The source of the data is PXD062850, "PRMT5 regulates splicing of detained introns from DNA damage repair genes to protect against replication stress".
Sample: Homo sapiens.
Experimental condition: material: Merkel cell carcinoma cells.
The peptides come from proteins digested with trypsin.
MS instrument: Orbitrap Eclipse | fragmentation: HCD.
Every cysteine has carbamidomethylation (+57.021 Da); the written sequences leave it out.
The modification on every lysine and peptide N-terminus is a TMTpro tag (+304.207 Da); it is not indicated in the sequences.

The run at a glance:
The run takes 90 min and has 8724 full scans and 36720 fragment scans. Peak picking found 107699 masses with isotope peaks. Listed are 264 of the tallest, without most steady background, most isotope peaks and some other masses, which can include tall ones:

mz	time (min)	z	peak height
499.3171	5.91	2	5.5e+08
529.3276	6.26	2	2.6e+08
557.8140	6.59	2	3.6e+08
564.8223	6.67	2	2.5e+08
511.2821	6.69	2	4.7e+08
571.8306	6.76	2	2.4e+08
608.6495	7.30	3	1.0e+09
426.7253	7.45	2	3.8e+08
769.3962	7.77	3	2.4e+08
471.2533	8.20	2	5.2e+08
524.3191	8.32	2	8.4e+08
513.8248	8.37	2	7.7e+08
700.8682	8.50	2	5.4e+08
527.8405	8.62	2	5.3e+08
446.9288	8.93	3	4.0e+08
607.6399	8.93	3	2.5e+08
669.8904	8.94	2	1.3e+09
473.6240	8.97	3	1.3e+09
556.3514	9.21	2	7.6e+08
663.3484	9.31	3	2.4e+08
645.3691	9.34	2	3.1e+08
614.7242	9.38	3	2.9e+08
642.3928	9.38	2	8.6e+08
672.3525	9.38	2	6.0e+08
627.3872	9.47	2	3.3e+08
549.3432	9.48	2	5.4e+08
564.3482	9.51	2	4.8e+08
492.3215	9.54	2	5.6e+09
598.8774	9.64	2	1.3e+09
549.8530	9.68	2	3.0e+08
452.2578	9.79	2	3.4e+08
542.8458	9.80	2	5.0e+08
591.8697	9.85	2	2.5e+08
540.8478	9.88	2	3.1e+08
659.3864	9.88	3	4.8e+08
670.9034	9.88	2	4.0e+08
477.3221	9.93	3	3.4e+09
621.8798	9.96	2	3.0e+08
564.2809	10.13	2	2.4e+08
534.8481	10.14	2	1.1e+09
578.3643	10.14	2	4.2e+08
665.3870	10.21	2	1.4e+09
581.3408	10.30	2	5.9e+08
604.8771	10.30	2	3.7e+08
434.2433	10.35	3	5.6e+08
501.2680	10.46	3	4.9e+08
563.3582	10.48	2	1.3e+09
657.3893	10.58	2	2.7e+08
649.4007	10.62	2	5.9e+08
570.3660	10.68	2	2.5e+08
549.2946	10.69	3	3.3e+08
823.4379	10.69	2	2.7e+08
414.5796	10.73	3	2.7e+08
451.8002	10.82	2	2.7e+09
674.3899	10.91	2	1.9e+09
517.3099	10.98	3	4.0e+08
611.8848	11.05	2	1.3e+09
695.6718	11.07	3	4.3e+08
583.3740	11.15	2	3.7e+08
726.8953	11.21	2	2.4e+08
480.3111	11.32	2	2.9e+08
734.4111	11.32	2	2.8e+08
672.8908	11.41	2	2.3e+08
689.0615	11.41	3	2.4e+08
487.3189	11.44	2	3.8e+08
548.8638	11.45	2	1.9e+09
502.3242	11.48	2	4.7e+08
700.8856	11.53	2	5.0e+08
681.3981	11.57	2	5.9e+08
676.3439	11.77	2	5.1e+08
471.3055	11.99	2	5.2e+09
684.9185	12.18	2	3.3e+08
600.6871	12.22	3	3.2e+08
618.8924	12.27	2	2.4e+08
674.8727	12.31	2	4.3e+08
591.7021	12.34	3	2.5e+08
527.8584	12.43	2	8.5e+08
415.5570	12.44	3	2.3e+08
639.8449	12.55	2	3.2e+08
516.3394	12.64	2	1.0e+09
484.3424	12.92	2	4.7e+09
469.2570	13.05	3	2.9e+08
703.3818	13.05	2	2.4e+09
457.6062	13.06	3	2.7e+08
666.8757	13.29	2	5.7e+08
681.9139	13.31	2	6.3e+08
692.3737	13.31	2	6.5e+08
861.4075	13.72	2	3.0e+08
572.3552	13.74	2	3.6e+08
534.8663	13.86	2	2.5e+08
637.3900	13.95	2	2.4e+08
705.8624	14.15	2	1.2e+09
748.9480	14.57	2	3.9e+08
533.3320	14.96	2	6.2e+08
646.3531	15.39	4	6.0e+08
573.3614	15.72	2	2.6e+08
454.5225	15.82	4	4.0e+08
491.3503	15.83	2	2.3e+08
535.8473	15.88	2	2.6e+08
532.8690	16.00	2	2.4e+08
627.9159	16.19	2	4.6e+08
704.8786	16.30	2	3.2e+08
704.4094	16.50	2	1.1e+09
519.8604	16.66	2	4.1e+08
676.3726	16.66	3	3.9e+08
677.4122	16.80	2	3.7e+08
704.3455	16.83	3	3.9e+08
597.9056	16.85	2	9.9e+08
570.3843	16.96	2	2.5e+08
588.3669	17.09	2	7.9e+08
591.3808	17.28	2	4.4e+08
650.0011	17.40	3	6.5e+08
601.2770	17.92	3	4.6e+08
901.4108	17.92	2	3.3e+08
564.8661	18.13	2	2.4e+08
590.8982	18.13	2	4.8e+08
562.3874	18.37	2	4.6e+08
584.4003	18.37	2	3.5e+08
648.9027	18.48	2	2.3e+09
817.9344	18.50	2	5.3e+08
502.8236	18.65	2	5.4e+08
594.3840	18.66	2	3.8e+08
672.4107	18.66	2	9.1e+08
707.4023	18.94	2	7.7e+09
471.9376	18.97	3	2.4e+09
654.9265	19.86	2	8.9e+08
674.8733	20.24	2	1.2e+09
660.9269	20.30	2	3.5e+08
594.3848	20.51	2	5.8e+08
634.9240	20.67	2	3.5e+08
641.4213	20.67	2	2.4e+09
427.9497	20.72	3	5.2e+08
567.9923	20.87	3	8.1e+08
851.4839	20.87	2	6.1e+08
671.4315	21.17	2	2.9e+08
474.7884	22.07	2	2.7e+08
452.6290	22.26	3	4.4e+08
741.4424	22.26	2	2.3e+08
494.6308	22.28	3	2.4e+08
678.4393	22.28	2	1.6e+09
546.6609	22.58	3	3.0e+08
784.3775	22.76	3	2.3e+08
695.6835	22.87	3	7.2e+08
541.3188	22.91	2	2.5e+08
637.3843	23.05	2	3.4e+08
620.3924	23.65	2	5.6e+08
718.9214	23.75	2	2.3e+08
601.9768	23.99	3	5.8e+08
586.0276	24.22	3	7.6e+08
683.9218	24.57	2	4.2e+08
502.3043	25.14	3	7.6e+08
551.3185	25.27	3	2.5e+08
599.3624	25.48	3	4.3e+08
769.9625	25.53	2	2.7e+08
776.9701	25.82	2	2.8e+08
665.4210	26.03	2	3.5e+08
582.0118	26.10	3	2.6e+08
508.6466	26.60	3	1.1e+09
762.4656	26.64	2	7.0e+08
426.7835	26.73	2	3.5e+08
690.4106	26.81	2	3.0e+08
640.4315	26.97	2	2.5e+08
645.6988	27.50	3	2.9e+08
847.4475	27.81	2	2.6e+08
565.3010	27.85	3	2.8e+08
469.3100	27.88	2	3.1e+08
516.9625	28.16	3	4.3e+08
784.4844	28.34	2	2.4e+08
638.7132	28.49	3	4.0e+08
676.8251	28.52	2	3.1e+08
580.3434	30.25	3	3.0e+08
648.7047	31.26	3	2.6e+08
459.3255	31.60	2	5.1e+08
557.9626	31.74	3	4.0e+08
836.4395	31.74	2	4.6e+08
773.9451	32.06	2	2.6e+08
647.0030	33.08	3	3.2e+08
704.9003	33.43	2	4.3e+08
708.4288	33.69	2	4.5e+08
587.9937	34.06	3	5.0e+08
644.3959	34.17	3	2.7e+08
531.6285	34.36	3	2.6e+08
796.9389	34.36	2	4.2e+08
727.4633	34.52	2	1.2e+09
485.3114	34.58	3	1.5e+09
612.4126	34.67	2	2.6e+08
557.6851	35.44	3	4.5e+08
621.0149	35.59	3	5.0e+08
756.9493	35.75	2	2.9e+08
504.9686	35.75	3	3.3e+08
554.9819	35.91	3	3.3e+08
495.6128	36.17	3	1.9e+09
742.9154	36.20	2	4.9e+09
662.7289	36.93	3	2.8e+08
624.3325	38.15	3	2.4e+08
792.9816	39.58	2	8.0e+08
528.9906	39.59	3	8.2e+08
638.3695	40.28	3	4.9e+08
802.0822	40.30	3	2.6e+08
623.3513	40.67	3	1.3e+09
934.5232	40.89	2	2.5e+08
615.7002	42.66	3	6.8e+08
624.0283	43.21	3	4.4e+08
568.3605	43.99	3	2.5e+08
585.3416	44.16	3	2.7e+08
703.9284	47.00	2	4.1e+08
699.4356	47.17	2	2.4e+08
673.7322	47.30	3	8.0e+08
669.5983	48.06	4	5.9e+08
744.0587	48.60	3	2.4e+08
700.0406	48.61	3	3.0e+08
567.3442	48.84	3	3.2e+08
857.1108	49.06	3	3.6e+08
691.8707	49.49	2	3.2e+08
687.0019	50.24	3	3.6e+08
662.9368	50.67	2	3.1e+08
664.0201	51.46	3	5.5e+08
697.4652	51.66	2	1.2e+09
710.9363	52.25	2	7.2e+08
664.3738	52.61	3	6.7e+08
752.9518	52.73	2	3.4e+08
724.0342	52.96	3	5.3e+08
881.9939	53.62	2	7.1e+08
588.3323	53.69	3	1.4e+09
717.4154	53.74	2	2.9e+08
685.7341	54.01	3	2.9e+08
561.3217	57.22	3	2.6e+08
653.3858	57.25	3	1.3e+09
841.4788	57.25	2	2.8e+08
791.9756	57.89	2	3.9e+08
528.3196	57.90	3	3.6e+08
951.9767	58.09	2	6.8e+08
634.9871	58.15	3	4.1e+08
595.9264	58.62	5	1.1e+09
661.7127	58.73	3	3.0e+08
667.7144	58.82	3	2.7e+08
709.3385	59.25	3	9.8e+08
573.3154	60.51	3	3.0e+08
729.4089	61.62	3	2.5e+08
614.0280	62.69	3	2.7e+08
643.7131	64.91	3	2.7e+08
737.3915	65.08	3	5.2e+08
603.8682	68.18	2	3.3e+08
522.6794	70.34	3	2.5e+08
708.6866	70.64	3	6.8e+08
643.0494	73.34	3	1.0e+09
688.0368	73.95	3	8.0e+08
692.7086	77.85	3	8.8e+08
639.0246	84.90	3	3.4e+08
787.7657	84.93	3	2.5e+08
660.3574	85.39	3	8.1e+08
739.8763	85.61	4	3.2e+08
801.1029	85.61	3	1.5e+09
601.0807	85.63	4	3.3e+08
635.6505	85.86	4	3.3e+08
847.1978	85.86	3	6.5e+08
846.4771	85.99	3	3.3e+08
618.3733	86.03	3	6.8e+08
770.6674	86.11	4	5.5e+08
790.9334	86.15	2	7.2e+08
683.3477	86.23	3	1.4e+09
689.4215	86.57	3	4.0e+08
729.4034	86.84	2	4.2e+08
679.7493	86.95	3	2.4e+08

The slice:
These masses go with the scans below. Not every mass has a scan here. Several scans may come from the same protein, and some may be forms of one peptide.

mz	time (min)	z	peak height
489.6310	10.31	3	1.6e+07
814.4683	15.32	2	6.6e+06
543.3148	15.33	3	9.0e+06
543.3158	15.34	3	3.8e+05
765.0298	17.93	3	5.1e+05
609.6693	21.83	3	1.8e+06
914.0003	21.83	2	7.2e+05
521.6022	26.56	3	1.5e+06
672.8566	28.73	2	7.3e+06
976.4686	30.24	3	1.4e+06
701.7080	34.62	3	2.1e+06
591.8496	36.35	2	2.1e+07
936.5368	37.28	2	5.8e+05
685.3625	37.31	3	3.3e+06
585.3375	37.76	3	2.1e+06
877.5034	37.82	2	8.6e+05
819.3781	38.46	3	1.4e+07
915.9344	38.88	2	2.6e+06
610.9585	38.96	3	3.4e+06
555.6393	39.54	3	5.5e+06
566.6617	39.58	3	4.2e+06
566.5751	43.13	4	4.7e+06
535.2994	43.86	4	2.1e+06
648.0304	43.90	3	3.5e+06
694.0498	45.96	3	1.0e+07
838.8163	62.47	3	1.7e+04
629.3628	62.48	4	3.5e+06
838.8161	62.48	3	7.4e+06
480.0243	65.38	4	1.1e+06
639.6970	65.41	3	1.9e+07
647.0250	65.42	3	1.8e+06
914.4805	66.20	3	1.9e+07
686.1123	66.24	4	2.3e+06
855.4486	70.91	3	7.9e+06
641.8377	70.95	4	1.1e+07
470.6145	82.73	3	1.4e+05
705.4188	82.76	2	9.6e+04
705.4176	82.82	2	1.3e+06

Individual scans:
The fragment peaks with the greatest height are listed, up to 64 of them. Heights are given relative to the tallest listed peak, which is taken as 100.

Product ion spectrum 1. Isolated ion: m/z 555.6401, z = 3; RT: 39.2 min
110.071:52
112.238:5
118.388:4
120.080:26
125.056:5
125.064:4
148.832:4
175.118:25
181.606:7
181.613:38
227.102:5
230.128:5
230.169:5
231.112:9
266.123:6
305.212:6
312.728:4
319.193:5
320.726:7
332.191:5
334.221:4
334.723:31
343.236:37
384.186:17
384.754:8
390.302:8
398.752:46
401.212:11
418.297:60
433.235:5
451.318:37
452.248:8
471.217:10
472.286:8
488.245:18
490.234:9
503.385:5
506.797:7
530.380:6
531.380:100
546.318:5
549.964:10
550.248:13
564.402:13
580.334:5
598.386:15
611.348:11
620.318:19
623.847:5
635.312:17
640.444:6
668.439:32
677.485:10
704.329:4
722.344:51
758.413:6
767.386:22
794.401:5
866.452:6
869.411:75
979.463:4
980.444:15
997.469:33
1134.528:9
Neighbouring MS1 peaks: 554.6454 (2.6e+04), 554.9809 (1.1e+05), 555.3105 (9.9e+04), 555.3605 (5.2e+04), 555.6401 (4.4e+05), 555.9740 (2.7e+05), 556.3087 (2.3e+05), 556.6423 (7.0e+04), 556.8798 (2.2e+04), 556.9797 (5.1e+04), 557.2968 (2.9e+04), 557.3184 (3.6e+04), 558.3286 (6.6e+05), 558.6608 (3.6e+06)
Suggested sequence: LLHQFSFSPER, 99%
Source protein: Anaphase-promoting complex subunit 2 (ANAPC2, Q9UJX6)
Assignments: {"531.380": "b2", "869.411": "y7", "418.297": "b1", "110.071": "immonium H", "722.344": "y6", "398.752": "b4(2+)", "997.469": "y8", "668.439": "b3", "334.723": "b3(2+)", "120.080": "immonium F", "175.118": "y1", "488.245": "y4", "384.186": "y3-NH3", "635.312": "y5", "980.444": "y8-NH3", "401.212": "y3", "549.964": "prec-NH3(3+)", "471.217": "y4-NH3", "490.234": "y8-H2O(2+)", "1134.528": "y9", "390.302": "a1", "472.286": "b5(2+)", "506.797": "b6-H2O(2+)", "305.212": "whole tag", "266.123": "internal HQ", "640.444": "a3", "623.847": "b8-H2O(2+)", "503.385": "a2", "227.102": "internal PE", "580.334": "b7-H2O(2+)", "979.463": "y8-H2O", "704.329": "y6-H2O"}

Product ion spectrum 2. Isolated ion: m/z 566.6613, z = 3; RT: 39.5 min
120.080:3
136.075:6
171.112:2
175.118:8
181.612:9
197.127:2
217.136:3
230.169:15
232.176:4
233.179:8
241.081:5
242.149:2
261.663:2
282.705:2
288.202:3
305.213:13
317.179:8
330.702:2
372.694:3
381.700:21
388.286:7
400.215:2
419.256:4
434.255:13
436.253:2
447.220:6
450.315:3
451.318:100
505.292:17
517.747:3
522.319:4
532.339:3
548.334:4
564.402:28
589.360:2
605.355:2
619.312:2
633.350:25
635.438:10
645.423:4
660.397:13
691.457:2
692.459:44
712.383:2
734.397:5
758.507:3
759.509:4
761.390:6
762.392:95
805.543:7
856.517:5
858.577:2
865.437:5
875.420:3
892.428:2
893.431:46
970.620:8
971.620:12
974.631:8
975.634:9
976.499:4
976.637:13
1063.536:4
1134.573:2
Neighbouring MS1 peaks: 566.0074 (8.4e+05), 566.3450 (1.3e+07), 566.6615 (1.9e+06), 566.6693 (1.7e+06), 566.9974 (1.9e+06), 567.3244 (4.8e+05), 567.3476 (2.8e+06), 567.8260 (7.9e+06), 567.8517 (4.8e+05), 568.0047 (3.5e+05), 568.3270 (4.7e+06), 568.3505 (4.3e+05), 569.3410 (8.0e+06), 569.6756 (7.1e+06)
Suggested sequence: EAQEMIGALK, 99%
Source protein: Cytospin-A (SPECC1L, Q69YQ0)
Assignments: {"451.318": "y1", "762.392": "b4", "893.431": "b5", "692.459": "y4", "564.402": "y2", "633.350": "b3", "505.292": "b2", "305.213": "whole tag", "434.255": "b1", "635.438": "y3", "805.543": "y5", "865.437": "a5", "734.397": "a4", "1063.536": "b7", "875.420": "b5-H2O", "605.355": "a3", "282.705": "y2(2+)", "171.112": "internal IG", "242.149": "internal IGA", "1134.573": "b8"}

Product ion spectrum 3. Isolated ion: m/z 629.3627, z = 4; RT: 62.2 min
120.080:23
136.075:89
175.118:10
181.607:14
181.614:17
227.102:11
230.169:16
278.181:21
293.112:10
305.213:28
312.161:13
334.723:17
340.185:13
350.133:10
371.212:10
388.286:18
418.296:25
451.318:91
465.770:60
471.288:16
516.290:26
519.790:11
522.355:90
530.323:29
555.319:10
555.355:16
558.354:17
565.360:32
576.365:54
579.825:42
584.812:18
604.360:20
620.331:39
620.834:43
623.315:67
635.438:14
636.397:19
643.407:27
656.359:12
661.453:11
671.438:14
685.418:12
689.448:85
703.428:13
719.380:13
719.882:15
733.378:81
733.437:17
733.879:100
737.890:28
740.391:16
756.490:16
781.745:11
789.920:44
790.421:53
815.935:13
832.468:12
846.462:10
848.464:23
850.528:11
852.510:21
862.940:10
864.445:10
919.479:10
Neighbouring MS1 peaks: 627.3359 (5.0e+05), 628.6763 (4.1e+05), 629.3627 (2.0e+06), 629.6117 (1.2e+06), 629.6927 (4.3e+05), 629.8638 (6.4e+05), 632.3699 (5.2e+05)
Suggested sequence: IGTIYEGASNIQLNTIAK, 99%
Source protein: Short/branched chain specific acyl-CoA dehydrogenase, mitochondrial (ACADSB, P45954)
Assignments: {"451.318": "y1", "522.355": "y2", "136.075": "immonium Y", "689.448": "b4", "576.365": "b3", "305.213": "whole tag", "418.296": "b1", "852.510": "b5", "558.354": "b3-H2O", "635.438": "y3", "671.438": "b4-H2O", "661.453": "a4", "850.528": "y5", "350.133": "internal YEG"}
Probable co-eluting peptide: LADVEQELSFK (3+, m/z 629.69): b3 604.360, y3 685.418, b4 703.428, b5 832.468

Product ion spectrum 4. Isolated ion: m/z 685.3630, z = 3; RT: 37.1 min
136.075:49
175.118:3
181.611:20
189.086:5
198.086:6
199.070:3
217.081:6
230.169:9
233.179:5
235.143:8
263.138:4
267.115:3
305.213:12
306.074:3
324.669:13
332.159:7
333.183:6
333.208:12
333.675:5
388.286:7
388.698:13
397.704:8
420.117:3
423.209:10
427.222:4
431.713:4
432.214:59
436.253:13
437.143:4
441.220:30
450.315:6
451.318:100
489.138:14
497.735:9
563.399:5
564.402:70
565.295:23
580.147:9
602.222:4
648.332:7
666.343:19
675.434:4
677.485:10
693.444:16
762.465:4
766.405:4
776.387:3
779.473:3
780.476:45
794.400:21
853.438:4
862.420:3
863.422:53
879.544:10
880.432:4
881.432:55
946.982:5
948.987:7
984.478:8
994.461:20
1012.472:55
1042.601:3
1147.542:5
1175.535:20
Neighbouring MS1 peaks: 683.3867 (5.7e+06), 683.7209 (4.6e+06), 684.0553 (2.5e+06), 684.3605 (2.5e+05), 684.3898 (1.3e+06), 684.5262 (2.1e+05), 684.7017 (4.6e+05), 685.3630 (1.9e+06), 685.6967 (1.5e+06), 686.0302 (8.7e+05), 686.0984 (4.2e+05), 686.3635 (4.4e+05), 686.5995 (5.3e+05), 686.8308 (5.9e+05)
Suggested sequence: METQSMYVSELK, 99%
Source protein: TNF receptor-associated factor 6 (TRAF6, Q9Y4K3)
Assignments: {"451.318": "y1", "564.402": "y2", "881.432": "b5", "1012.472": "b6", "863.422": "b5-H2O", "136.075": "immonium Y", "780.476": "y4", "565.295": "b2", "794.400": "b4", "994.461": "b6-H2O", "1175.535": "b7", "666.343": "b3", "693.444": "y3", "436.253": "b1", "305.213": "whole tag", "879.544": "y5", "984.478": "a6", "235.143": "internal YV-CO", "648.332": "b3-H2O", "217.081": "internal SE", "189.086": "internal SE-CO", "1147.542": "a7", "762.465": "y4-H2O", "675.434": "y3-H2O", "853.438": "a5", "263.138": "internal YV", "766.405": "a4", "199.070": "internal SE-H2O", "776.387": "b4-H2O", "1042.601": "y6"}

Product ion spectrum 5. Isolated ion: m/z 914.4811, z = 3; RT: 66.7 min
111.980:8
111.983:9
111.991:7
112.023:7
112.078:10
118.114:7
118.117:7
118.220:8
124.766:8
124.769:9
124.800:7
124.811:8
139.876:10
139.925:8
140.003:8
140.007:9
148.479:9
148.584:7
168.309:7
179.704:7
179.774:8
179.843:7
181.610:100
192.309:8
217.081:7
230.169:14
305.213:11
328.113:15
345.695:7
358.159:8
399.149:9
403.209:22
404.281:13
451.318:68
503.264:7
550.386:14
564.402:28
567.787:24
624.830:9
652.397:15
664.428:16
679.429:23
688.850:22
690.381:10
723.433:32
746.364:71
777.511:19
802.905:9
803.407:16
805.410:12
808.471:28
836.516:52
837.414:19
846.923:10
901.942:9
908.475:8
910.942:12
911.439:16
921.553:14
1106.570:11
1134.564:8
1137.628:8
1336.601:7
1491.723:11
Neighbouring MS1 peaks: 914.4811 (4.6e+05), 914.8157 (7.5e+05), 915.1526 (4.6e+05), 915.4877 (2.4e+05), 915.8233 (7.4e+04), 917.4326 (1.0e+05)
Suggested sequence: RNDDISELEDLSELEDLK, 99%
Source protein: SWI/SNF-related matrix-associated actin-dependent regulator of chromatin subfamily A containing DEAD/H box 1 (SMARCAD1, Q9H4L7)
Assignments: {"746.364": "b10(2+)", "451.318": "y1", "564.402": "y2", "808.471": "y4", "567.787": "b7(2+)", "679.429": "y3", "688.850": "b9(2+)", "403.209": "b4(2+)", "837.414": "b12-H2O(2+)", "803.407": "b11(2+) isotope", "911.439": "b13(2+) isotope", "921.553": "y5", "805.410": "b4", "910.942": "b13(2+)", "1106.570": "a7", "1491.723": "b10", "305.213": "whole tag", "690.381": "b3", "901.942": "b13-H2O(2+)", "802.905": "b11(2+)", "908.475": "prec-H2O(3+)", "1134.564": "b7", "358.159": "internal LED", "1137.628": "y7", "217.081": "internal SE", "503.264": "b6(2+)", "345.695": "b3(2+)"}

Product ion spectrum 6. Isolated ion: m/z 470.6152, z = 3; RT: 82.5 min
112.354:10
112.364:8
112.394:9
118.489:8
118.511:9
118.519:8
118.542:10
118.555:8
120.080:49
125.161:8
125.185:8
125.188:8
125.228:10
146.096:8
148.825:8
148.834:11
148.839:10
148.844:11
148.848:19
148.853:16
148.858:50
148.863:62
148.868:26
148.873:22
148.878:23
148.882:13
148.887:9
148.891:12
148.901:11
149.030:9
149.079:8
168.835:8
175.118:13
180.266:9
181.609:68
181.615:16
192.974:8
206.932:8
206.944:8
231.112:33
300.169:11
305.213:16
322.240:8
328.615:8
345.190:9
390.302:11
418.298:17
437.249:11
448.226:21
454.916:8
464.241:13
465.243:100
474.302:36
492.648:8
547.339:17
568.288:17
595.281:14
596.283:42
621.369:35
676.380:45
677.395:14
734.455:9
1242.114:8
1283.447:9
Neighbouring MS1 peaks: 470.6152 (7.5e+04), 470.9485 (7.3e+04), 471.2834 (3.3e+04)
Suggested sequence: IEELFSIVR, 99%
Source protein: Anaphase-promoting complex subunit 2 (ANAPC2, Q9UJX6)
Assignments: {"120.080": "immonium F", "676.380": "b3", "474.302": "y4", "621.369": "y5", "547.339": "b2", "418.298": "b1", "305.213": "whole tag", "175.118": "y1", "390.302": "a1", "734.455": "y6"}

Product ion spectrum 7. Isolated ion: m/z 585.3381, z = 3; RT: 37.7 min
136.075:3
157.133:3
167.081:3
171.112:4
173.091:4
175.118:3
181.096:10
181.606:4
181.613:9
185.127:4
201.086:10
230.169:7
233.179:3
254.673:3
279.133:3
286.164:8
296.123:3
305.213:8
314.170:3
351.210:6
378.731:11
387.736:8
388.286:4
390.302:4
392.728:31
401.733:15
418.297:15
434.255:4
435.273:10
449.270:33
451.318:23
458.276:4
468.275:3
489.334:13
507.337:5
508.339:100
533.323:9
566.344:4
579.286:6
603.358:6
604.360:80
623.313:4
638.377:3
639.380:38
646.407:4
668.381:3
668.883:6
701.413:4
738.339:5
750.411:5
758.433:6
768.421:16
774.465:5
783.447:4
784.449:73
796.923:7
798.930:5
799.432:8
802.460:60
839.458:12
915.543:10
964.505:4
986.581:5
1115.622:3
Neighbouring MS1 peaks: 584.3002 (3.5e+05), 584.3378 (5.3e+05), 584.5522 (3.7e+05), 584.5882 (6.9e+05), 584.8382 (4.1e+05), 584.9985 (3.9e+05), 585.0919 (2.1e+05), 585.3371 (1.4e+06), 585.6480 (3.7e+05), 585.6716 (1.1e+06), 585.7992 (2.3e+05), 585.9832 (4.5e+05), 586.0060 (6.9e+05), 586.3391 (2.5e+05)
Suggested sequence: IADPTLAEMGK, 99%
Source protein: Pyridoxal-dependent decarboxylase domain-containing protein 1 (PDXDC1, Q6P996) (or a close relative)
Assignments: {"508.339": "y2", "604.360": "b3", "784.449": "b5-H2O", "802.460": "b5", "639.380": "y3", "451.318": "y1", "768.421": "y4", "418.297": "b1", "489.334": "b2", "839.458": "y5", "201.086": "internal AE", "915.543": "b6", "305.213": "whole tag", "750.411": "y4-H2O", "986.581": "b7", "774.465": "a5", "185.127": "internal LA", "390.302": "a1", "701.413": "b4", "173.091": "internal AE-CO", "1115.622": "b8", "314.170": "internal LAE", "254.673": "y2(2+)", "157.133": "internal LA-CO"}

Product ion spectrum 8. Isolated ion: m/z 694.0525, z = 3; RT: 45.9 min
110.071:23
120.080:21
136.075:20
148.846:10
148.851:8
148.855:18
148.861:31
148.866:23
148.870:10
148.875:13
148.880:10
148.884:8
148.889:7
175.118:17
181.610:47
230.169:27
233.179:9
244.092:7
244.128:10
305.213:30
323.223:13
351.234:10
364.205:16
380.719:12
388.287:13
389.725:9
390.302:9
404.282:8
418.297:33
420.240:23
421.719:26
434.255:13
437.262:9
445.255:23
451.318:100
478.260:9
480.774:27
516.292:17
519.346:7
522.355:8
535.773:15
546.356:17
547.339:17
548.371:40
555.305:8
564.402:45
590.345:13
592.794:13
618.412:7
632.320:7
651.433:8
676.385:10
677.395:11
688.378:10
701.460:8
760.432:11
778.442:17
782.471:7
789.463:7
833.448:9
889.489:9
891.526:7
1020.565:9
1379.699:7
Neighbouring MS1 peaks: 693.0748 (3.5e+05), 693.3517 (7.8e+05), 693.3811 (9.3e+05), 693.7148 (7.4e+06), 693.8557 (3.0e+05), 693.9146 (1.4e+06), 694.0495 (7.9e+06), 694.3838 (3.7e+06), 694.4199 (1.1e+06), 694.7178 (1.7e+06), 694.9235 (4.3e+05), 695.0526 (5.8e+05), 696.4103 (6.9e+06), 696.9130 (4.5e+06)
Suggested sequence: LQMTIENMNHLK, 99%
Source protein: Mini-chromosome maintenance complex-binding protein (MCMBP, Q9BTE3)
Assignments: {"451.318": "y1", "564.402": "y2", "418.297": "b1", "305.213": "whole tag", "110.071": "immonium H", "778.442": "b4", "546.356": "b2", "760.432": "b4-H2O", "677.395": "b3", "351.234": "y3(2+)", "688.378": "prec-NH3(3+)", "1020.565": "b6", "390.302": "a1", "701.460": "y3", "1379.699": "b9", "891.526": "b5"}

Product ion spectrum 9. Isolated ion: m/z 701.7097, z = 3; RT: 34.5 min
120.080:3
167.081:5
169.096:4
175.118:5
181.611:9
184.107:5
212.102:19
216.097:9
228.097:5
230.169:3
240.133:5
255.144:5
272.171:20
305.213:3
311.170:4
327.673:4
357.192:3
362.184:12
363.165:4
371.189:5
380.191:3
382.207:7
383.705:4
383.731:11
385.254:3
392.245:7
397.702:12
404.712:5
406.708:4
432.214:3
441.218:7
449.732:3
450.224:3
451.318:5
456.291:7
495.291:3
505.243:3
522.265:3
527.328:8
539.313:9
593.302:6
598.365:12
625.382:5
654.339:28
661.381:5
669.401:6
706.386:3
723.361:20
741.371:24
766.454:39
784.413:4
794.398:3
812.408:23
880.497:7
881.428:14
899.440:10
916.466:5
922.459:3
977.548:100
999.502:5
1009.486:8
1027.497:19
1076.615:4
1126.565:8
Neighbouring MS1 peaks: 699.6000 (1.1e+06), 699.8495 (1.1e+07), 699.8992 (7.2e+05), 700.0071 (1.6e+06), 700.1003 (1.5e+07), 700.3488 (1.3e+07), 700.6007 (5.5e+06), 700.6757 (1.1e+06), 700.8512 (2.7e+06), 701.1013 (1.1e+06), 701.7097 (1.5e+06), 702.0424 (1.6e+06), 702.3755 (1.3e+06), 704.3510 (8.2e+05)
Suggested sequence: SFDSASQVPNPAAAAIPR, 99%
Source protein: Cytospin-A (SPECC1L, Q69YQ0)
Assignments: {"977.548": "y10", "766.454": "y8", "654.339": "b3", "741.371": "b4", "812.408": "b5", "723.361": "b4-H2O", "272.171": "y2", "1027.497": "b7", "212.102": "internal PN", "881.428": "b6-H2O", "598.365": "y6", "383.731": "y8(2+)", "899.440": "b6", "216.097": "internal SQ", "539.313": "b2", "527.328": "y5", "1009.486": "b7-H2O", "1126.565": "b8", "392.245": "b1", "382.207": "internal PAAAA", "456.291": "y4", "880.497": "y9", "669.401": "y7", "255.144": "y2-NH3", "240.133": "internal PAA", "175.118": "y1", "999.502": "a7", "184.107": "internal PN-CO", "784.413": "a5", "311.170": "internal VPN", "169.096": "internal PA", "1076.615": "y11", "385.254": "y3", "120.080": "immonium F", "522.265": "internal PNPAAA", "305.213": "whole tag", "495.291": "internal PAAAAI", "794.398": "b5-H2O", "380.191": "internal PNPA"}

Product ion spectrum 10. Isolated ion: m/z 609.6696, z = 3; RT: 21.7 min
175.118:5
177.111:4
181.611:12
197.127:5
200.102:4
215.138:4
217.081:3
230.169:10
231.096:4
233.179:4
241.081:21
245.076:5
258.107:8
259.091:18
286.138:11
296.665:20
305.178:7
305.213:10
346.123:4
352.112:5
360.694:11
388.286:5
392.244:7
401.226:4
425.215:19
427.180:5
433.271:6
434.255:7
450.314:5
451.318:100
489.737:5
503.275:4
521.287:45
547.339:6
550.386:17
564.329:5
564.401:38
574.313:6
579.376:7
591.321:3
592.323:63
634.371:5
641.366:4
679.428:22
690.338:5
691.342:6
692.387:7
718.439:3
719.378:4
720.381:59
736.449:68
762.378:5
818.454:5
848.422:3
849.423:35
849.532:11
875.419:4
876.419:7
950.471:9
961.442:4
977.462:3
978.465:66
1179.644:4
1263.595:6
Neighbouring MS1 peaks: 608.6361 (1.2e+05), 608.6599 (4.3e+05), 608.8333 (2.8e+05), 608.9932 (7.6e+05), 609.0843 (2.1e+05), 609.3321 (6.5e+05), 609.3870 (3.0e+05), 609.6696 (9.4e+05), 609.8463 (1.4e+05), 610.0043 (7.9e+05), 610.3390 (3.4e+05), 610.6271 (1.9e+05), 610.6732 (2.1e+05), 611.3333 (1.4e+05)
Suggested sequence: SEAQEEIGDLK, 99%
Source protein: Cytospin-A (SPECC1L, Q69YQ0)
Assignments: {"451.318": "y1", "736.449": "y4", "978.465": "b6", "592.323": "b3", "720.381": "b4", "521.287": "b2", "564.401": "y2", "849.423": "b5", "679.428": "y3", "241.081": "internal EE-H2O", "259.091": "internal EE", "849.532": "y5", "286.138": "internal IGD", "305.213": "whole tag", "950.471": "a6", "258.107": "internal QE", "392.244": "b1", "692.387": "a4", "574.313": "b3-H2O", "1263.595": "b9", "564.329": "a3", "200.102": "internal AQ", "961.442": "b6-NH3", "231.096": "internal EE-CO", "503.275": "b2-H2O", "718.439": "y4-H2O"}

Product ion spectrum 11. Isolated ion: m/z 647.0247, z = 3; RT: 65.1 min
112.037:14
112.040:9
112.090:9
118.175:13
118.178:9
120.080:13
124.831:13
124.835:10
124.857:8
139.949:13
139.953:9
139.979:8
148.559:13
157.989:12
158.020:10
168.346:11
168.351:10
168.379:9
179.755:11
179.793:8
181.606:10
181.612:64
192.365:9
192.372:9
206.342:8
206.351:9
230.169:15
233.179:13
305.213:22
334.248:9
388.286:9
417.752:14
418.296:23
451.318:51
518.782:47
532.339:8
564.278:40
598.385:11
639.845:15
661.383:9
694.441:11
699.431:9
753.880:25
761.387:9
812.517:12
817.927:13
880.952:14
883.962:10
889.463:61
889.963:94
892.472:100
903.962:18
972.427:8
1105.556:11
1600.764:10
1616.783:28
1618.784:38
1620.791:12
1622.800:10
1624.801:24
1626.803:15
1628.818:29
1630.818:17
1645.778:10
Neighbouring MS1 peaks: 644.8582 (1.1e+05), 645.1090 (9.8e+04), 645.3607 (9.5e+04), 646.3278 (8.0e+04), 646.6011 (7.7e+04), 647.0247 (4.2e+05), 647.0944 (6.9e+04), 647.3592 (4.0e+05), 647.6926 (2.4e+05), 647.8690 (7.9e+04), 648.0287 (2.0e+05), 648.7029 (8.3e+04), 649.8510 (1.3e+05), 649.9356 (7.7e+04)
Suggested sequence: LNELESDLTFK with a sodium ion in place of a proton (+21.982 Da); the site is not settled, 90%
Source protein: Pyridoxal-dependent decarboxylase domain-containing protein 1 (PDXDC1, Q6P996)
Assignments: {"451.318": "y1", "518.782": "y6(2+)", "418.296": "b1", "305.213": "whole tag", "639.845": "y8(2+)", "120.080": "immonium F", "812.517": "y4", "598.385": "y2", "761.387": "y10(2+)", "661.383": "b3", "699.431": "y3", "532.339": "b2"}

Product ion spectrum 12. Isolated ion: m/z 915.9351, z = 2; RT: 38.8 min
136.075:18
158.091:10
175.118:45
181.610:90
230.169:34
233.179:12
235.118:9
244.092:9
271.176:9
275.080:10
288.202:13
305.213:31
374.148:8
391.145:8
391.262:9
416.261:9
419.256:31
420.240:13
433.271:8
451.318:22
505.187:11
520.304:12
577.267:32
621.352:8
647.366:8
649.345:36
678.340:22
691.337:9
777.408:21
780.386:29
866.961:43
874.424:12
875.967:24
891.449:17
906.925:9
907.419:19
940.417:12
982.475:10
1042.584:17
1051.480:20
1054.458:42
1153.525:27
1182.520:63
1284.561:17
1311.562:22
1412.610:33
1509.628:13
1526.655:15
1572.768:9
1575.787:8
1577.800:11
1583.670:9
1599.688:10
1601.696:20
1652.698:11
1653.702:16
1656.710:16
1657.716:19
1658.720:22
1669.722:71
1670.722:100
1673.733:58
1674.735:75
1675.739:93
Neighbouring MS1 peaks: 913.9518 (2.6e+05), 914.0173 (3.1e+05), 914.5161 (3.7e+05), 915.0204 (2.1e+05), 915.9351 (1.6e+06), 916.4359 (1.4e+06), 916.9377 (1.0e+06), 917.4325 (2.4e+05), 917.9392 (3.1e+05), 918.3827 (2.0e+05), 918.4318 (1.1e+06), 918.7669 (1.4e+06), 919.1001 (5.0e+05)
Suggested sequence: NTEMCNVMMQLR, 99%
Source protein: SWI/SNF-related matrix-associated actin-dependent regulator of chromatin subfamily A containing DEAD/H box 1 (SMARCAD1, Q9H4L7)
Assignments: {"1182.520": "y9", "175.118": "y1", "1054.458": "b6", "649.345": "b3", "1412.610": "y11", "419.256": "b1", "305.213": "whole tag", "780.386": "b4", "1153.525": "b7", "678.340": "y5", "1311.562": "y10", "777.408": "y6", "1051.480": "y8", "907.419": "prec-NH3(2+)", "1284.561": "b8", "891.449": "y7", "288.202": "y2", "940.417": "b5", "874.424": "y7-NH3", "520.304": "b2", "505.187": "internal MCNV", "158.091": "y1-NH3", "416.261": "y3", "391.262": "a1", "271.176": "y2-NH3", "906.925": "prec-H2O(2+)", "391.145": "internal MMQ", "374.148": "internal CNV", "621.352": "a3"}

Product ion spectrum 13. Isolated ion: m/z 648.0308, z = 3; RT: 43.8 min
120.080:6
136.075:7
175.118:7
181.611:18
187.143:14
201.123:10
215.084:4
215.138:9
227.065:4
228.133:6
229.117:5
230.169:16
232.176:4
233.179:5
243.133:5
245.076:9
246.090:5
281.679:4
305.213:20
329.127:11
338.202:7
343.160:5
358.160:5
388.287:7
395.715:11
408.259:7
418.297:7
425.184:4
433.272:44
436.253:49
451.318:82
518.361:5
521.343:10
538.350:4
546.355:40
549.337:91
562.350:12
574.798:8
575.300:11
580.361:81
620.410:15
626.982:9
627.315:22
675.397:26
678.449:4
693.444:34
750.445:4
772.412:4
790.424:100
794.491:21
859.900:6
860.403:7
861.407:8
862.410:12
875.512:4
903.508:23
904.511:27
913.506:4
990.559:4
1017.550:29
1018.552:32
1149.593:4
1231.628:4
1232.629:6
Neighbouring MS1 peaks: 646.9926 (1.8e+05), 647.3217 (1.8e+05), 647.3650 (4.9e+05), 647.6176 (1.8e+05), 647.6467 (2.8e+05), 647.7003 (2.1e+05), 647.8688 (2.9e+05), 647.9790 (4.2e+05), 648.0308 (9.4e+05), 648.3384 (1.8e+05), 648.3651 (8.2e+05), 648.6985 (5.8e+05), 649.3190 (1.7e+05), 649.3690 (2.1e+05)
Suggested sequence: QIEDLNMTLEK, 99%
Source protein: Cytospin-A (SPECC1L, Q69YQ0)
Assignments: {"790.424": "b4", "451.318": "y1", "580.361": "y2", "433.272": "b1", "546.355": "b2", "693.444": "y3", "1018.552": "b6 isotope", "1017.550": "b6", "675.397": "b3", "903.508": "b5", "794.491": "y4", "305.213": "whole tag", "187.143": "internal TL-CO", "562.350": "y2-H2O", "201.123": "internal DL-CO", "245.076": "internal ED", "215.138": "internal TL", "228.133": "internal LN", "243.133": "internal IE", "229.117": "internal DL", "358.160": "internal IED", "343.160": "internal DLN", "246.090": "internal NM", "518.361": "a2", "227.065": "internal ED-H2O", "875.512": "a5", "772.412": "b4-H2O", "281.679": "y2-H2O(2+)", "1231.628": "b8-H2O"}

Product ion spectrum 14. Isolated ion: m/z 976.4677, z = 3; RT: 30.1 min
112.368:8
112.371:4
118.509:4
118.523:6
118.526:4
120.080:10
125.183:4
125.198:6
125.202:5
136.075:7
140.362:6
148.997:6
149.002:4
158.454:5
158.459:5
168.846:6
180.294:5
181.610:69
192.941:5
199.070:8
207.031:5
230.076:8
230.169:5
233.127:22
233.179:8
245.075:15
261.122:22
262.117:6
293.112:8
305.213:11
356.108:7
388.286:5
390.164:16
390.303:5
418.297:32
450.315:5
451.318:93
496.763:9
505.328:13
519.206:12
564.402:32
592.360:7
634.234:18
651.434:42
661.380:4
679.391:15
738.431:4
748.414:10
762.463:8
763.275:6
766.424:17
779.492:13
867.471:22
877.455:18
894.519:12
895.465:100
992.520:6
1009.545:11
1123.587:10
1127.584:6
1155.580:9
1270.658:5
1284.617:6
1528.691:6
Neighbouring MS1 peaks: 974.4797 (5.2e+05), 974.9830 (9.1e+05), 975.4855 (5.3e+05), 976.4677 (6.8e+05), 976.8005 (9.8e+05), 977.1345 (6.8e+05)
Suggested sequence: LSSSSEPYEEDEFNDDQSIK, 99%
Source protein: SWI/SNF-related matrix-associated actin-dependent regulator of chromatin subfamily A containing DEAD/H box 1 (SMARCAD1, Q9H4L7)
Assignments: {"895.465": "b6", "451.318": "y1", "651.434": "y3", "418.297": "b1", "564.402": "y2", "261.122": "internal PY", "233.127": "internal PY-CO", "867.471": "a6", "634.234": "internal PYEED", "877.455": "b6-H2O", "766.424": "b5", "390.164": "internal EPY", "245.075": "internal ED", "679.391": "b4", "505.328": "b2", "779.492": "y4", "894.519": "y5", "519.206": "internal EPYE", "305.213": "whole tag", "1009.545": "y6", "1123.587": "y7", "120.080": "immonium F", "748.414": "b5-H2O", "1155.580": "b8", "496.763": "y6-NH3(2+)", "230.076": "internal ND", "293.112": "internal YE", "762.463": "y4-NH3", "592.360": "b3", "136.075": "immonium Y", "992.520": "b7", "763.275": "internal PYEEDE", "1284.617": "b9", "1127.584": "a8", "262.117": "internal FN", "1528.691": "b11", "390.303": "a1", "1270.658": "y8", "738.431": "a5", "661.380": "b4-H2O"}

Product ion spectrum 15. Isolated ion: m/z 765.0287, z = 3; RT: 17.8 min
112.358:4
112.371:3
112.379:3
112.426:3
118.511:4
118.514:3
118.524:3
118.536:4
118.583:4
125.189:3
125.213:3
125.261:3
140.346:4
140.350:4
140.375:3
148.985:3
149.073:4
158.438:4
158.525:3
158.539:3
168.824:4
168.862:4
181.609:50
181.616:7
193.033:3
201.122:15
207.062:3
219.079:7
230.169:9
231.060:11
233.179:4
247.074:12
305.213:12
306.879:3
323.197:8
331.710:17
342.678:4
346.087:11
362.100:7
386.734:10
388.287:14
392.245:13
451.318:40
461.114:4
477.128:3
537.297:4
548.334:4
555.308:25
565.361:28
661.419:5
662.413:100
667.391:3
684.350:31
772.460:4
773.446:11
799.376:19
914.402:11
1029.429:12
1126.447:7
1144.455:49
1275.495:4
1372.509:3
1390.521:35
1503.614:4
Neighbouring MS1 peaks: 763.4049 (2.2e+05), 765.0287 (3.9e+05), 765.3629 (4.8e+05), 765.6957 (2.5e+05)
Suggested sequence: SYEDDDDMDLQPNK, 99%
Source protein: Mini-chromosome maintenance complex-binding protein (MCMBP, Q9BTE3)
Assignments: {"662.413": "y3", "1144.455": "b7", "451.318": "y1", "1390.521": "b9", "684.350": "b3", "565.361": "y2", "555.308": "b2", "799.376": "b4", "331.710": "y3(2+)", "392.245": "b1", "247.074": "internal DM", "1029.429": "b6", "305.213": "whole tag", "231.060": "internal DD", "346.087": "internal DDD", "773.446": "y4-NH3", "914.402": "b5", "323.197": "y3-NH3(2+)", "219.079": "internal DM-CO", "362.100": "internal DDM", "1126.447": "b7-H2O", "548.334": "y2-NH3", "1275.495": "b8", "1503.614": "b10", "461.114": "internal DDDD", "772.460": "y4-H2O", "537.297": "b2-H2O", "477.128": "internal DDDM", "1372.509": "b9-H2O"}

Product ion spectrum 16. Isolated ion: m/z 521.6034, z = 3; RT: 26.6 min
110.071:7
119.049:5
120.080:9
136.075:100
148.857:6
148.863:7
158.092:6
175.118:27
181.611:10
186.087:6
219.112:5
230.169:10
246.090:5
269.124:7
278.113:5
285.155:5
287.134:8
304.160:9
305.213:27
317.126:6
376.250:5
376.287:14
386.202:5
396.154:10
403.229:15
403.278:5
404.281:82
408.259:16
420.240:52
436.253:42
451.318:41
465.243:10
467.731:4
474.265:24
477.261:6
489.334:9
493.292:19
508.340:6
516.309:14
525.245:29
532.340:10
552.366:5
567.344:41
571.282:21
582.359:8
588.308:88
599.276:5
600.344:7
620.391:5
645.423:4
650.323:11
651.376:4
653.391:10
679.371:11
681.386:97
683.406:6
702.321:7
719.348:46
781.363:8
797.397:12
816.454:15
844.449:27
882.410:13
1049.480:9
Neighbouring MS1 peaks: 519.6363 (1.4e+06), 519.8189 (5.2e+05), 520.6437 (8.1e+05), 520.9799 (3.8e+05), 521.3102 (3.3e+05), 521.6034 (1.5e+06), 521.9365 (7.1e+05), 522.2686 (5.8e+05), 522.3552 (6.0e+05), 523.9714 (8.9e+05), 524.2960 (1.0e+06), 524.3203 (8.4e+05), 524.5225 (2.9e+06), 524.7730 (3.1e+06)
Suggested sequence: VYNYMNAVER, 99%
Source protein: Cytospin-A (SPECC1L, Q69YQ0)
Assignments: {"136.075": "immonium Y", "681.386": "b3", "588.308": "y5", "404.281": "b1", "719.348": "y6", "567.344": "b2", "175.118": "y1", "305.213": "whole tag", "844.449": "b4", "474.265": "y4", "571.282": "y5-NH3", "403.229": "y3", "816.454": "a4", "376.287": "a1", "882.410": "y7", "653.391": "a3", "304.160": "y2", "287.134": "y2-NH3", "702.321": "y6-NH3", "317.126": "internal MNA", "158.092": "y1-NH3", "186.087": "internal NA", "285.155": "internal NAV", "278.113": "internal YN", "246.090": "internal MN", "386.202": "y3-NH3"}

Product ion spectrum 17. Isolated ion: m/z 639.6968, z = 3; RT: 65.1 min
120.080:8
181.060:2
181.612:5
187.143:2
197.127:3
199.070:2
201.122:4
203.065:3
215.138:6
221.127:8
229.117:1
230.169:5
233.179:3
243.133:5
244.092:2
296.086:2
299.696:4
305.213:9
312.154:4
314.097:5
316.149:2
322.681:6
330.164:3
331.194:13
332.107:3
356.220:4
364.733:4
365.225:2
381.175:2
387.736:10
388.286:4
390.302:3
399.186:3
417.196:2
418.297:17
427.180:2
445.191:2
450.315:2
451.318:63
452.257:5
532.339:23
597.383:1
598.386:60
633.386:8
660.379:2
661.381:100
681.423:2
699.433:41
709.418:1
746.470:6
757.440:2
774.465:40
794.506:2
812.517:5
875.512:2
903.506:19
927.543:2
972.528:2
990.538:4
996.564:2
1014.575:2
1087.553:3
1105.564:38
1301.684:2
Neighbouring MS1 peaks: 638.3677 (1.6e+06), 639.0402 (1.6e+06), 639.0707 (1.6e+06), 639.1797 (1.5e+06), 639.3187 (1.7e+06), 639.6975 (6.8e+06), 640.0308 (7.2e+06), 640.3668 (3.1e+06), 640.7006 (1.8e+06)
Relative to scan 11, this peptide measures about 21.98 Da lighter. Recurring here: that scan's b1, b2, b3, y1, y2, y3 and y4.
Suggested sequence: LNELESDLTFK, 99%
Source protein: Pyridoxal-dependent decarboxylase domain-containing protein 1 (PDXDC1, Q6P996)
Assignments: {"661.381": "b3", "451.318": "y1", "598.386": "y2", "699.433": "y3", "774.465": "b4", "1105.564": "b7", "532.339": "b2", "903.506": "b5", "418.297": "b1", "305.213": "whole tag", "633.386": "a3", "120.080": "immonium F", "215.138": "internal LT", "746.470": "a4", "243.133": "internal EL", "812.517": "y4", "314.097": "internal ESD-H2O", "990.538": "b6", "201.122": "internal DL-CO", "312.154": "internal LES-H2O", "299.696": "y2(2+)", "1087.553": "b7-H2O", "197.127": "internal LT-H2O", "332.107": "internal ESD", "390.302": "a1", "330.164": "internal LES", "203.065": "internal SD", "1014.575": "y6", "417.196": "internal SDLT", "681.423": "y3-H2O", "794.506": "y4-H2O", "927.543": "y5", "757.440": "b4-NH3", "875.512": "a5", "244.092": "internal NE", "1301.684": "b9-H2O", "996.564": "y6-H2O", "187.143": "internal LT-CO", "445.191": "internal LESD", "316.149": "internal SDL", "972.528": "b6-H2O", "229.117": "internal DL"}

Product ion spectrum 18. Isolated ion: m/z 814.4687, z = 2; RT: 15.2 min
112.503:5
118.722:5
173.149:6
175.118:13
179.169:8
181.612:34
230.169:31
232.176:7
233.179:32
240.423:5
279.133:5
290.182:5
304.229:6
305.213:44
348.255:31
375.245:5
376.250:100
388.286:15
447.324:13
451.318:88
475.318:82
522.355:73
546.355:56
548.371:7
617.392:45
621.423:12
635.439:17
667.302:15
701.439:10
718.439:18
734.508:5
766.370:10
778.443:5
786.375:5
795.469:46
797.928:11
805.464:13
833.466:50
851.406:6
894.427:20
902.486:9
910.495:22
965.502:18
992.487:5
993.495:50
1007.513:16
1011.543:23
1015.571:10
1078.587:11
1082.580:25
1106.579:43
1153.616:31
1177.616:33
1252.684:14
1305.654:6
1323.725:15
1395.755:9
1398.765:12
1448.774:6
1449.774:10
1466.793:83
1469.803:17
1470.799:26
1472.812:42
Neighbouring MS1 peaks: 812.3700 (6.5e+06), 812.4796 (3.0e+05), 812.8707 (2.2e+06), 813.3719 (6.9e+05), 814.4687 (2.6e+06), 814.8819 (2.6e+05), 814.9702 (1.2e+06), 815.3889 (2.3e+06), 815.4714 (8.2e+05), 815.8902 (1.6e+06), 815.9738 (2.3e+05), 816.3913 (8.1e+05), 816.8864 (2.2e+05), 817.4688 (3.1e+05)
Suggested sequence: TCAEQIVAK, 99%
Source protein: Rho guanine nucleotide exchange factor 12 (ARHGEF12, Q9NZN5)
Assignments: {"451.318": "y1", "522.355": "y2", "305.213": "whole tag", "1106.579": "b7", "1177.616": "b8", "894.427": "b5", "1007.513": "b6", "805.464": "prec-H2O(2+)", "621.423": "y3", "1078.587": "a7", "766.370": "b4", "734.508": "y4"}

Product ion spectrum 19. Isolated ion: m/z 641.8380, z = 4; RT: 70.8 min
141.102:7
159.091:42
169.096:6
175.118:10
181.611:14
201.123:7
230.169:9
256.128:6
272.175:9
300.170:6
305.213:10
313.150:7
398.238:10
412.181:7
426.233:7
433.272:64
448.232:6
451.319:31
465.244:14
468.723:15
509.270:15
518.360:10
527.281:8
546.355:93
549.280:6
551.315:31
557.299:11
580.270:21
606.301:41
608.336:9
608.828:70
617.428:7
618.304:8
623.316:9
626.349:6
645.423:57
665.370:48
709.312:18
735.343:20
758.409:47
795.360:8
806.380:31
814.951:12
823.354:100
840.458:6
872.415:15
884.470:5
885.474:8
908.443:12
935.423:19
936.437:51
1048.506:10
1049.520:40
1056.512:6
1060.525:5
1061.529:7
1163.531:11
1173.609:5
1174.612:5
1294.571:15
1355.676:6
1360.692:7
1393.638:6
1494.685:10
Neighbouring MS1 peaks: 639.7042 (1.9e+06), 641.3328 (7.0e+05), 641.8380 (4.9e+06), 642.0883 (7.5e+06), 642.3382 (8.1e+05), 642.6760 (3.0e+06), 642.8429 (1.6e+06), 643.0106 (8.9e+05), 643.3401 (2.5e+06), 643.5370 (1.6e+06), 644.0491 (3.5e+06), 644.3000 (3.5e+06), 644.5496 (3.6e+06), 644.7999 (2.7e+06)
Suggested sequence: QLVPASGLTVMDLEAEGTCLR, 99%
Source protein: Pyridoxal-dependent decarboxylase domain-containing protein 1 (PDXDC1, Q6P996) (or a close relative)
Assignments: {"546.355": "b2", "433.272": "b1", "645.423": "b3", "606.301": "y5", "806.380": "y7", "735.343": "y6", "935.423": "y8", "1294.571": "y11", "1163.531": "y10", "1048.506": "y9", "518.360": "a2", "175.118": "y1", "305.213": "whole tag", "1494.685": "y13", "527.281": "internal PASGLT", "426.233": "internal PASGL", "617.428": "a3", "313.150": "internal PASG", "256.128": "internal PAS", "1393.638": "y12", "448.232": "y3", "549.280": "y4"}

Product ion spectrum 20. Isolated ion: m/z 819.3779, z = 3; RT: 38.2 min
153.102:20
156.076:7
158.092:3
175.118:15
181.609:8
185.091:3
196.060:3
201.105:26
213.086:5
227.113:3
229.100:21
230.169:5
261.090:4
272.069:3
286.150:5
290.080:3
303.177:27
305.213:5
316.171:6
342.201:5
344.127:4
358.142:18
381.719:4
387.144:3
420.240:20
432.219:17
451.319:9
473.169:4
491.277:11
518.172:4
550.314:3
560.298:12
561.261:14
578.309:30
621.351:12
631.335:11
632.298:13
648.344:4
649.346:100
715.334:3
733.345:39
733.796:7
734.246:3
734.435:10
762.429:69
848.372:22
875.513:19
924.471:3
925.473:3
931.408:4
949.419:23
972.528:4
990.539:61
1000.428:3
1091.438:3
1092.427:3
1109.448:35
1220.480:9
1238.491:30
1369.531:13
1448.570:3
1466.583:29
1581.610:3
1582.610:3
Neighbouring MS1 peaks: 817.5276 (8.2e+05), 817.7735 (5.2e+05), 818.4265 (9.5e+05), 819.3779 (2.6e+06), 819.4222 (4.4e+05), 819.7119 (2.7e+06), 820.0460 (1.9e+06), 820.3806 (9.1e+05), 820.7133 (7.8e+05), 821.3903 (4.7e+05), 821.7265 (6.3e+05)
Suggested sequence: DASALLDPMECTDTAEEQR, 99%
Source protein: Mini-chromosome maintenance complex-binding protein (MCMBP, Q9BTE3)
Assignments: {"649.346": "b4", "762.429": "b5", "990.539": "b7", "733.345": "y6", "1109.448": "y9", "1238.491": "y10", "578.309": "b3", "1466.583": "y12", "303.177": "y2", "201.105": "internal PM-CO", "949.419": "y8", "848.372": "y7", "229.100": "internal PM", "420.240": "b1", "875.513": "b6", "358.142": "internal PME", "432.219": "y3", "175.118": "y1", "561.261": "y4", "632.298": "y5", "1369.531": "y11", "621.351": "a4", "560.298": "b3-H2O", "491.277": "b2", "631.335": "b4-H2O", "734.435": "a5", "1220.480": "y10-H2O", "733.796": "y12(2+)", "342.201": "internal LLD", "213.086": "internal DP", "286.150": "y2-NH3", "305.213": "whole tag", "931.408": "y8-H2O", "473.169": "internal DPME", "344.127": "internal DPM", "518.172": "internal PMEC", "261.090": "internal ME", "972.528": "b7-H2O", "1582.610": "y13 isotope", "290.080": "internal EC", "1091.438": "y9-H2O", "1092.427": "y9-NH3", "550.314": "a3", "185.091": "internal DP-CO", "1581.610": "y13", "715.334": "y6-H2O", "734.246": "internal PMECTD", "1448.570": "y12-H2O", "272.069": "internal EC-H2O", "158.092": "y1-NH3"}

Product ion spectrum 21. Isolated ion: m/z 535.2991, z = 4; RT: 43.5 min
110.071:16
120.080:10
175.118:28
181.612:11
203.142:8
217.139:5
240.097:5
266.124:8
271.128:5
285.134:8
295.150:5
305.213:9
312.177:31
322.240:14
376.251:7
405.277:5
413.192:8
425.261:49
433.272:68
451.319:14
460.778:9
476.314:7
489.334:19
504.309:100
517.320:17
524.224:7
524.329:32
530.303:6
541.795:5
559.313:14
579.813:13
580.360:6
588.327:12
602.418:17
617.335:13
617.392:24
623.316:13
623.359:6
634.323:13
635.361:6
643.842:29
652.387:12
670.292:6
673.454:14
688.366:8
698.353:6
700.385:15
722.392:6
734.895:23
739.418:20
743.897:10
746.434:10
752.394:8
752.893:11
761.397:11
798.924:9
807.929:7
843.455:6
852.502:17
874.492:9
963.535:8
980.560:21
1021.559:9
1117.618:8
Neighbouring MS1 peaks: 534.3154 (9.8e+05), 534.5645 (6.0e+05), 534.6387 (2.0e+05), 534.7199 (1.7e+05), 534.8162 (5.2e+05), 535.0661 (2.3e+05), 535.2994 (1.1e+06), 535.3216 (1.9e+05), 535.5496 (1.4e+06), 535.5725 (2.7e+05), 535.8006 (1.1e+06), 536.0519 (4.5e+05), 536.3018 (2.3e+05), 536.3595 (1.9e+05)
Suggested sequence: QALEQFHQLSQVLHR, 99%
Source protein: Anaphase-promoting complex subunit 2 (ANAPC2, Q9UJX6)
Assignments: {"504.309": "b2", "433.272": "b1", "425.261": "y3", "524.329": "y4", "312.177": "y2", "643.842": "b8(2+)", "175.118": "y1", "617.392": "b3", "734.895": "b10-H2O(2+)", "980.560": "y8", "739.418": "y6", "852.502": "y7", "110.071": "immonium H", "700.385": "b9(2+)", "559.313": "y9(2+)", "579.813": "b7(2+)", "652.387": "y5", "752.893": "y12-H2O(2+) isotope", "761.397": "y12(2+)", "746.434": "b4", "743.897": "b10(2+)", "120.080": "immonium F", "798.924": "b11-H2O(2+)", "874.492": "b5", "1021.559": "b6", "305.213": "whole tag", "1117.618": "y9", "285.134": "internal FH", "688.366": "y11-NH3(2+)", "413.192": "internal QFH", "266.124": "internal HQ", "752.394": "y12-H2O(2+)", "963.535": "y8-NH3", "476.314": "a2", "807.929": "b11(2+)", "722.392": "y6-NH3", "635.361": "y5-NH3", "295.150": "y2-NH3", "405.277": "a1"}

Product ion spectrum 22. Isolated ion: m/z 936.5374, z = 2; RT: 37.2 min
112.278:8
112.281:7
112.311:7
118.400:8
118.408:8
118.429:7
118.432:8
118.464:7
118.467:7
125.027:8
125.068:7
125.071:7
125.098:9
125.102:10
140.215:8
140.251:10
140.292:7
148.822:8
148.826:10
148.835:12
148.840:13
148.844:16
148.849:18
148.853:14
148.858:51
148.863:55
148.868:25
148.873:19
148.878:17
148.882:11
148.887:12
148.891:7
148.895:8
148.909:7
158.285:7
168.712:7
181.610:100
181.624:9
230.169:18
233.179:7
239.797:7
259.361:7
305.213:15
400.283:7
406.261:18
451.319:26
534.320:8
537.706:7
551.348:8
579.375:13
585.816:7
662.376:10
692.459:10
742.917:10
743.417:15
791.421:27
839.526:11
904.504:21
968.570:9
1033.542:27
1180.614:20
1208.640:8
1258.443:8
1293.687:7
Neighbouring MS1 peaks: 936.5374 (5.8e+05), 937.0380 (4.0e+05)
Suggested sequence: TQQEIEFLQK, 99%
Source protein: Arf-GAP domain and FG repeat-containing protein 1 (AGFG1, P52594)
Assignments: {"1033.542": "b6", "791.421": "b4", "451.319": "y1", "904.504": "b5", "1180.614": "b7", "406.261": "b1", "305.213": "whole tag", "579.375": "y2", "839.526": "y4", "692.459": "y3", "662.376": "b3", "968.570": "y5", "534.320": "b2", "1293.687": "b8"}

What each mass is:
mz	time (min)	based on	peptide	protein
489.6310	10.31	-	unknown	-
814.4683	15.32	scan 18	TCAEQIVAK	ARHGEF12
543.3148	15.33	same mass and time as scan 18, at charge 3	TCAEQIVAK	ARHGEF12
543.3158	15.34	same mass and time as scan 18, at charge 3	TCAEQIVAK	ARHGEF12
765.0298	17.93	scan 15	SYEDDDDMDLQPNK	MCMBP
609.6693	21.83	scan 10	SEAQEEIGDLK	SPECC1L
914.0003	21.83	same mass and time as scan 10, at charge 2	SEAQEEIGDLK	SPECC1L
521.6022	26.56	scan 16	VYNYMNAVER	SPECC1L
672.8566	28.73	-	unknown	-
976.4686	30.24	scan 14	LSSSSEPYEEDEFNDDQSIK	SMARCAD1
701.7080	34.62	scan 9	SFDSASQVPNPAAAAIPR	SPECC1L
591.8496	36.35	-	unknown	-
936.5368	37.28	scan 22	TQQEIEFLQK	AGFG1
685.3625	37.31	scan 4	METQSMYVSELK	TRAF6
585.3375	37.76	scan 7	IADPTLAEMGK	PDXDC1 (or a close relative)
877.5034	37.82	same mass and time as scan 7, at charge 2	IADPTLAEMGK	PDXDC1 (or a close relative)
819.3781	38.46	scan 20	DASALLDPMECTDTAEEQR	MCMBP
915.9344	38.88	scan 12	NTEMCNVMMQLR	SMARCAD1
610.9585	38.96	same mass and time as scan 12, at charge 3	NTEMCNVMMQLR	SMARCAD1
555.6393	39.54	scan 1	LLHQFSFSPER	ANAPC2
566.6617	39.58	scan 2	EAQEMIGALK	SPECC1L
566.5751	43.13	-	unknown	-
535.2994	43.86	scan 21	QALEQFHQLSQVLHR	ANAPC2
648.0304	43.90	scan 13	QIEDLNMTLEK	SPECC1L
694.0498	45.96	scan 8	LQMTIENMNHLK	MCMBP
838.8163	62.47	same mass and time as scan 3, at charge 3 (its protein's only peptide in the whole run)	IGTIYEGASNIQLNTIAK	ACADSB (rests on one peptide)
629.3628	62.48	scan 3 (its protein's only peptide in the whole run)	IGTIYEGASNIQLNTIAK	ACADSB (rests on one peptide)
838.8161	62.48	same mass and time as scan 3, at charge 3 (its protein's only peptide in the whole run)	IGTIYEGASNIQLNTIAK	ACADSB (rests on one peptide)
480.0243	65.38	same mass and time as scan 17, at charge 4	LNELESDLTFK	PDXDC1
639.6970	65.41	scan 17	LNELESDLTFK	PDXDC1
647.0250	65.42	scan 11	LNELESDLTFK plus a sodium ion in place of a proton (+21.982 Da), site not determined	PDXDC1
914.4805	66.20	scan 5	RNDDISELEDLSELEDLK	SMARCAD1
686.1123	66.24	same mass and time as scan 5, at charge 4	RNDDISELEDLSELEDLK	SMARCAD1
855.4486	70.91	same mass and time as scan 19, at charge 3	QLVPASGLTVMDLEAEGTCLR	PDXDC1 (or a close relative)
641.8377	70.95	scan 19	QLVPASGLTVMDLEAEGTCLR	PDXDC1 (or a close relative)
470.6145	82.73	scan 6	IEELFSIVR	ANAPC2
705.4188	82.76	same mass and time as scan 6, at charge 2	IEELFSIVR	ANAPC2
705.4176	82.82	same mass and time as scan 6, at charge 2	IEELFSIVR	ANAPC2

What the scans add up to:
- Scans 1, 6 and 21: 3 peptides of Anaphase-promoting complex subunit 2 (ANAPC2, Q9UJX6). These scans cover residues 235-249, 341-349 and 527-537 of its 822 residues.
- Scans 2, 9, 10, 13 and 16: 5 peptides of Cytospin-A (SPECC1L, Q69YQ0). These scans cover residues 529-538, 661-671, 765-775, 807-816 and 847-864 of its 1117 residues.
- Scans 5, 12 and 14: 3 peptides of SWI/SNF-related matrix-associated actin-dependent regulator of chromatin subfamily A containing DEAD/H box 1 (SMARCAD1, Q9H4L7). These scans cover residues 141-158, 210-229 and 768-779 of its 1026 residues.
- Scans 7, 11, 17 and 19: 3 peptides of Pyridoxal-dependent decarboxylase domain-containing protein 1 (PDXDC1, Q6P996). These scans cover residues 8-18, 438-458 and 552-562 of its 788 residues. 2 of the peptides could also come from a close relative.
- Scans 8, 15 and 20: 3 peptides of Mini-chromosome maintenance complex-binding protein (MCMBP, Q9BTE3). These scans cover residues 167-180, 277-295 and 420-431 of its 642 residues.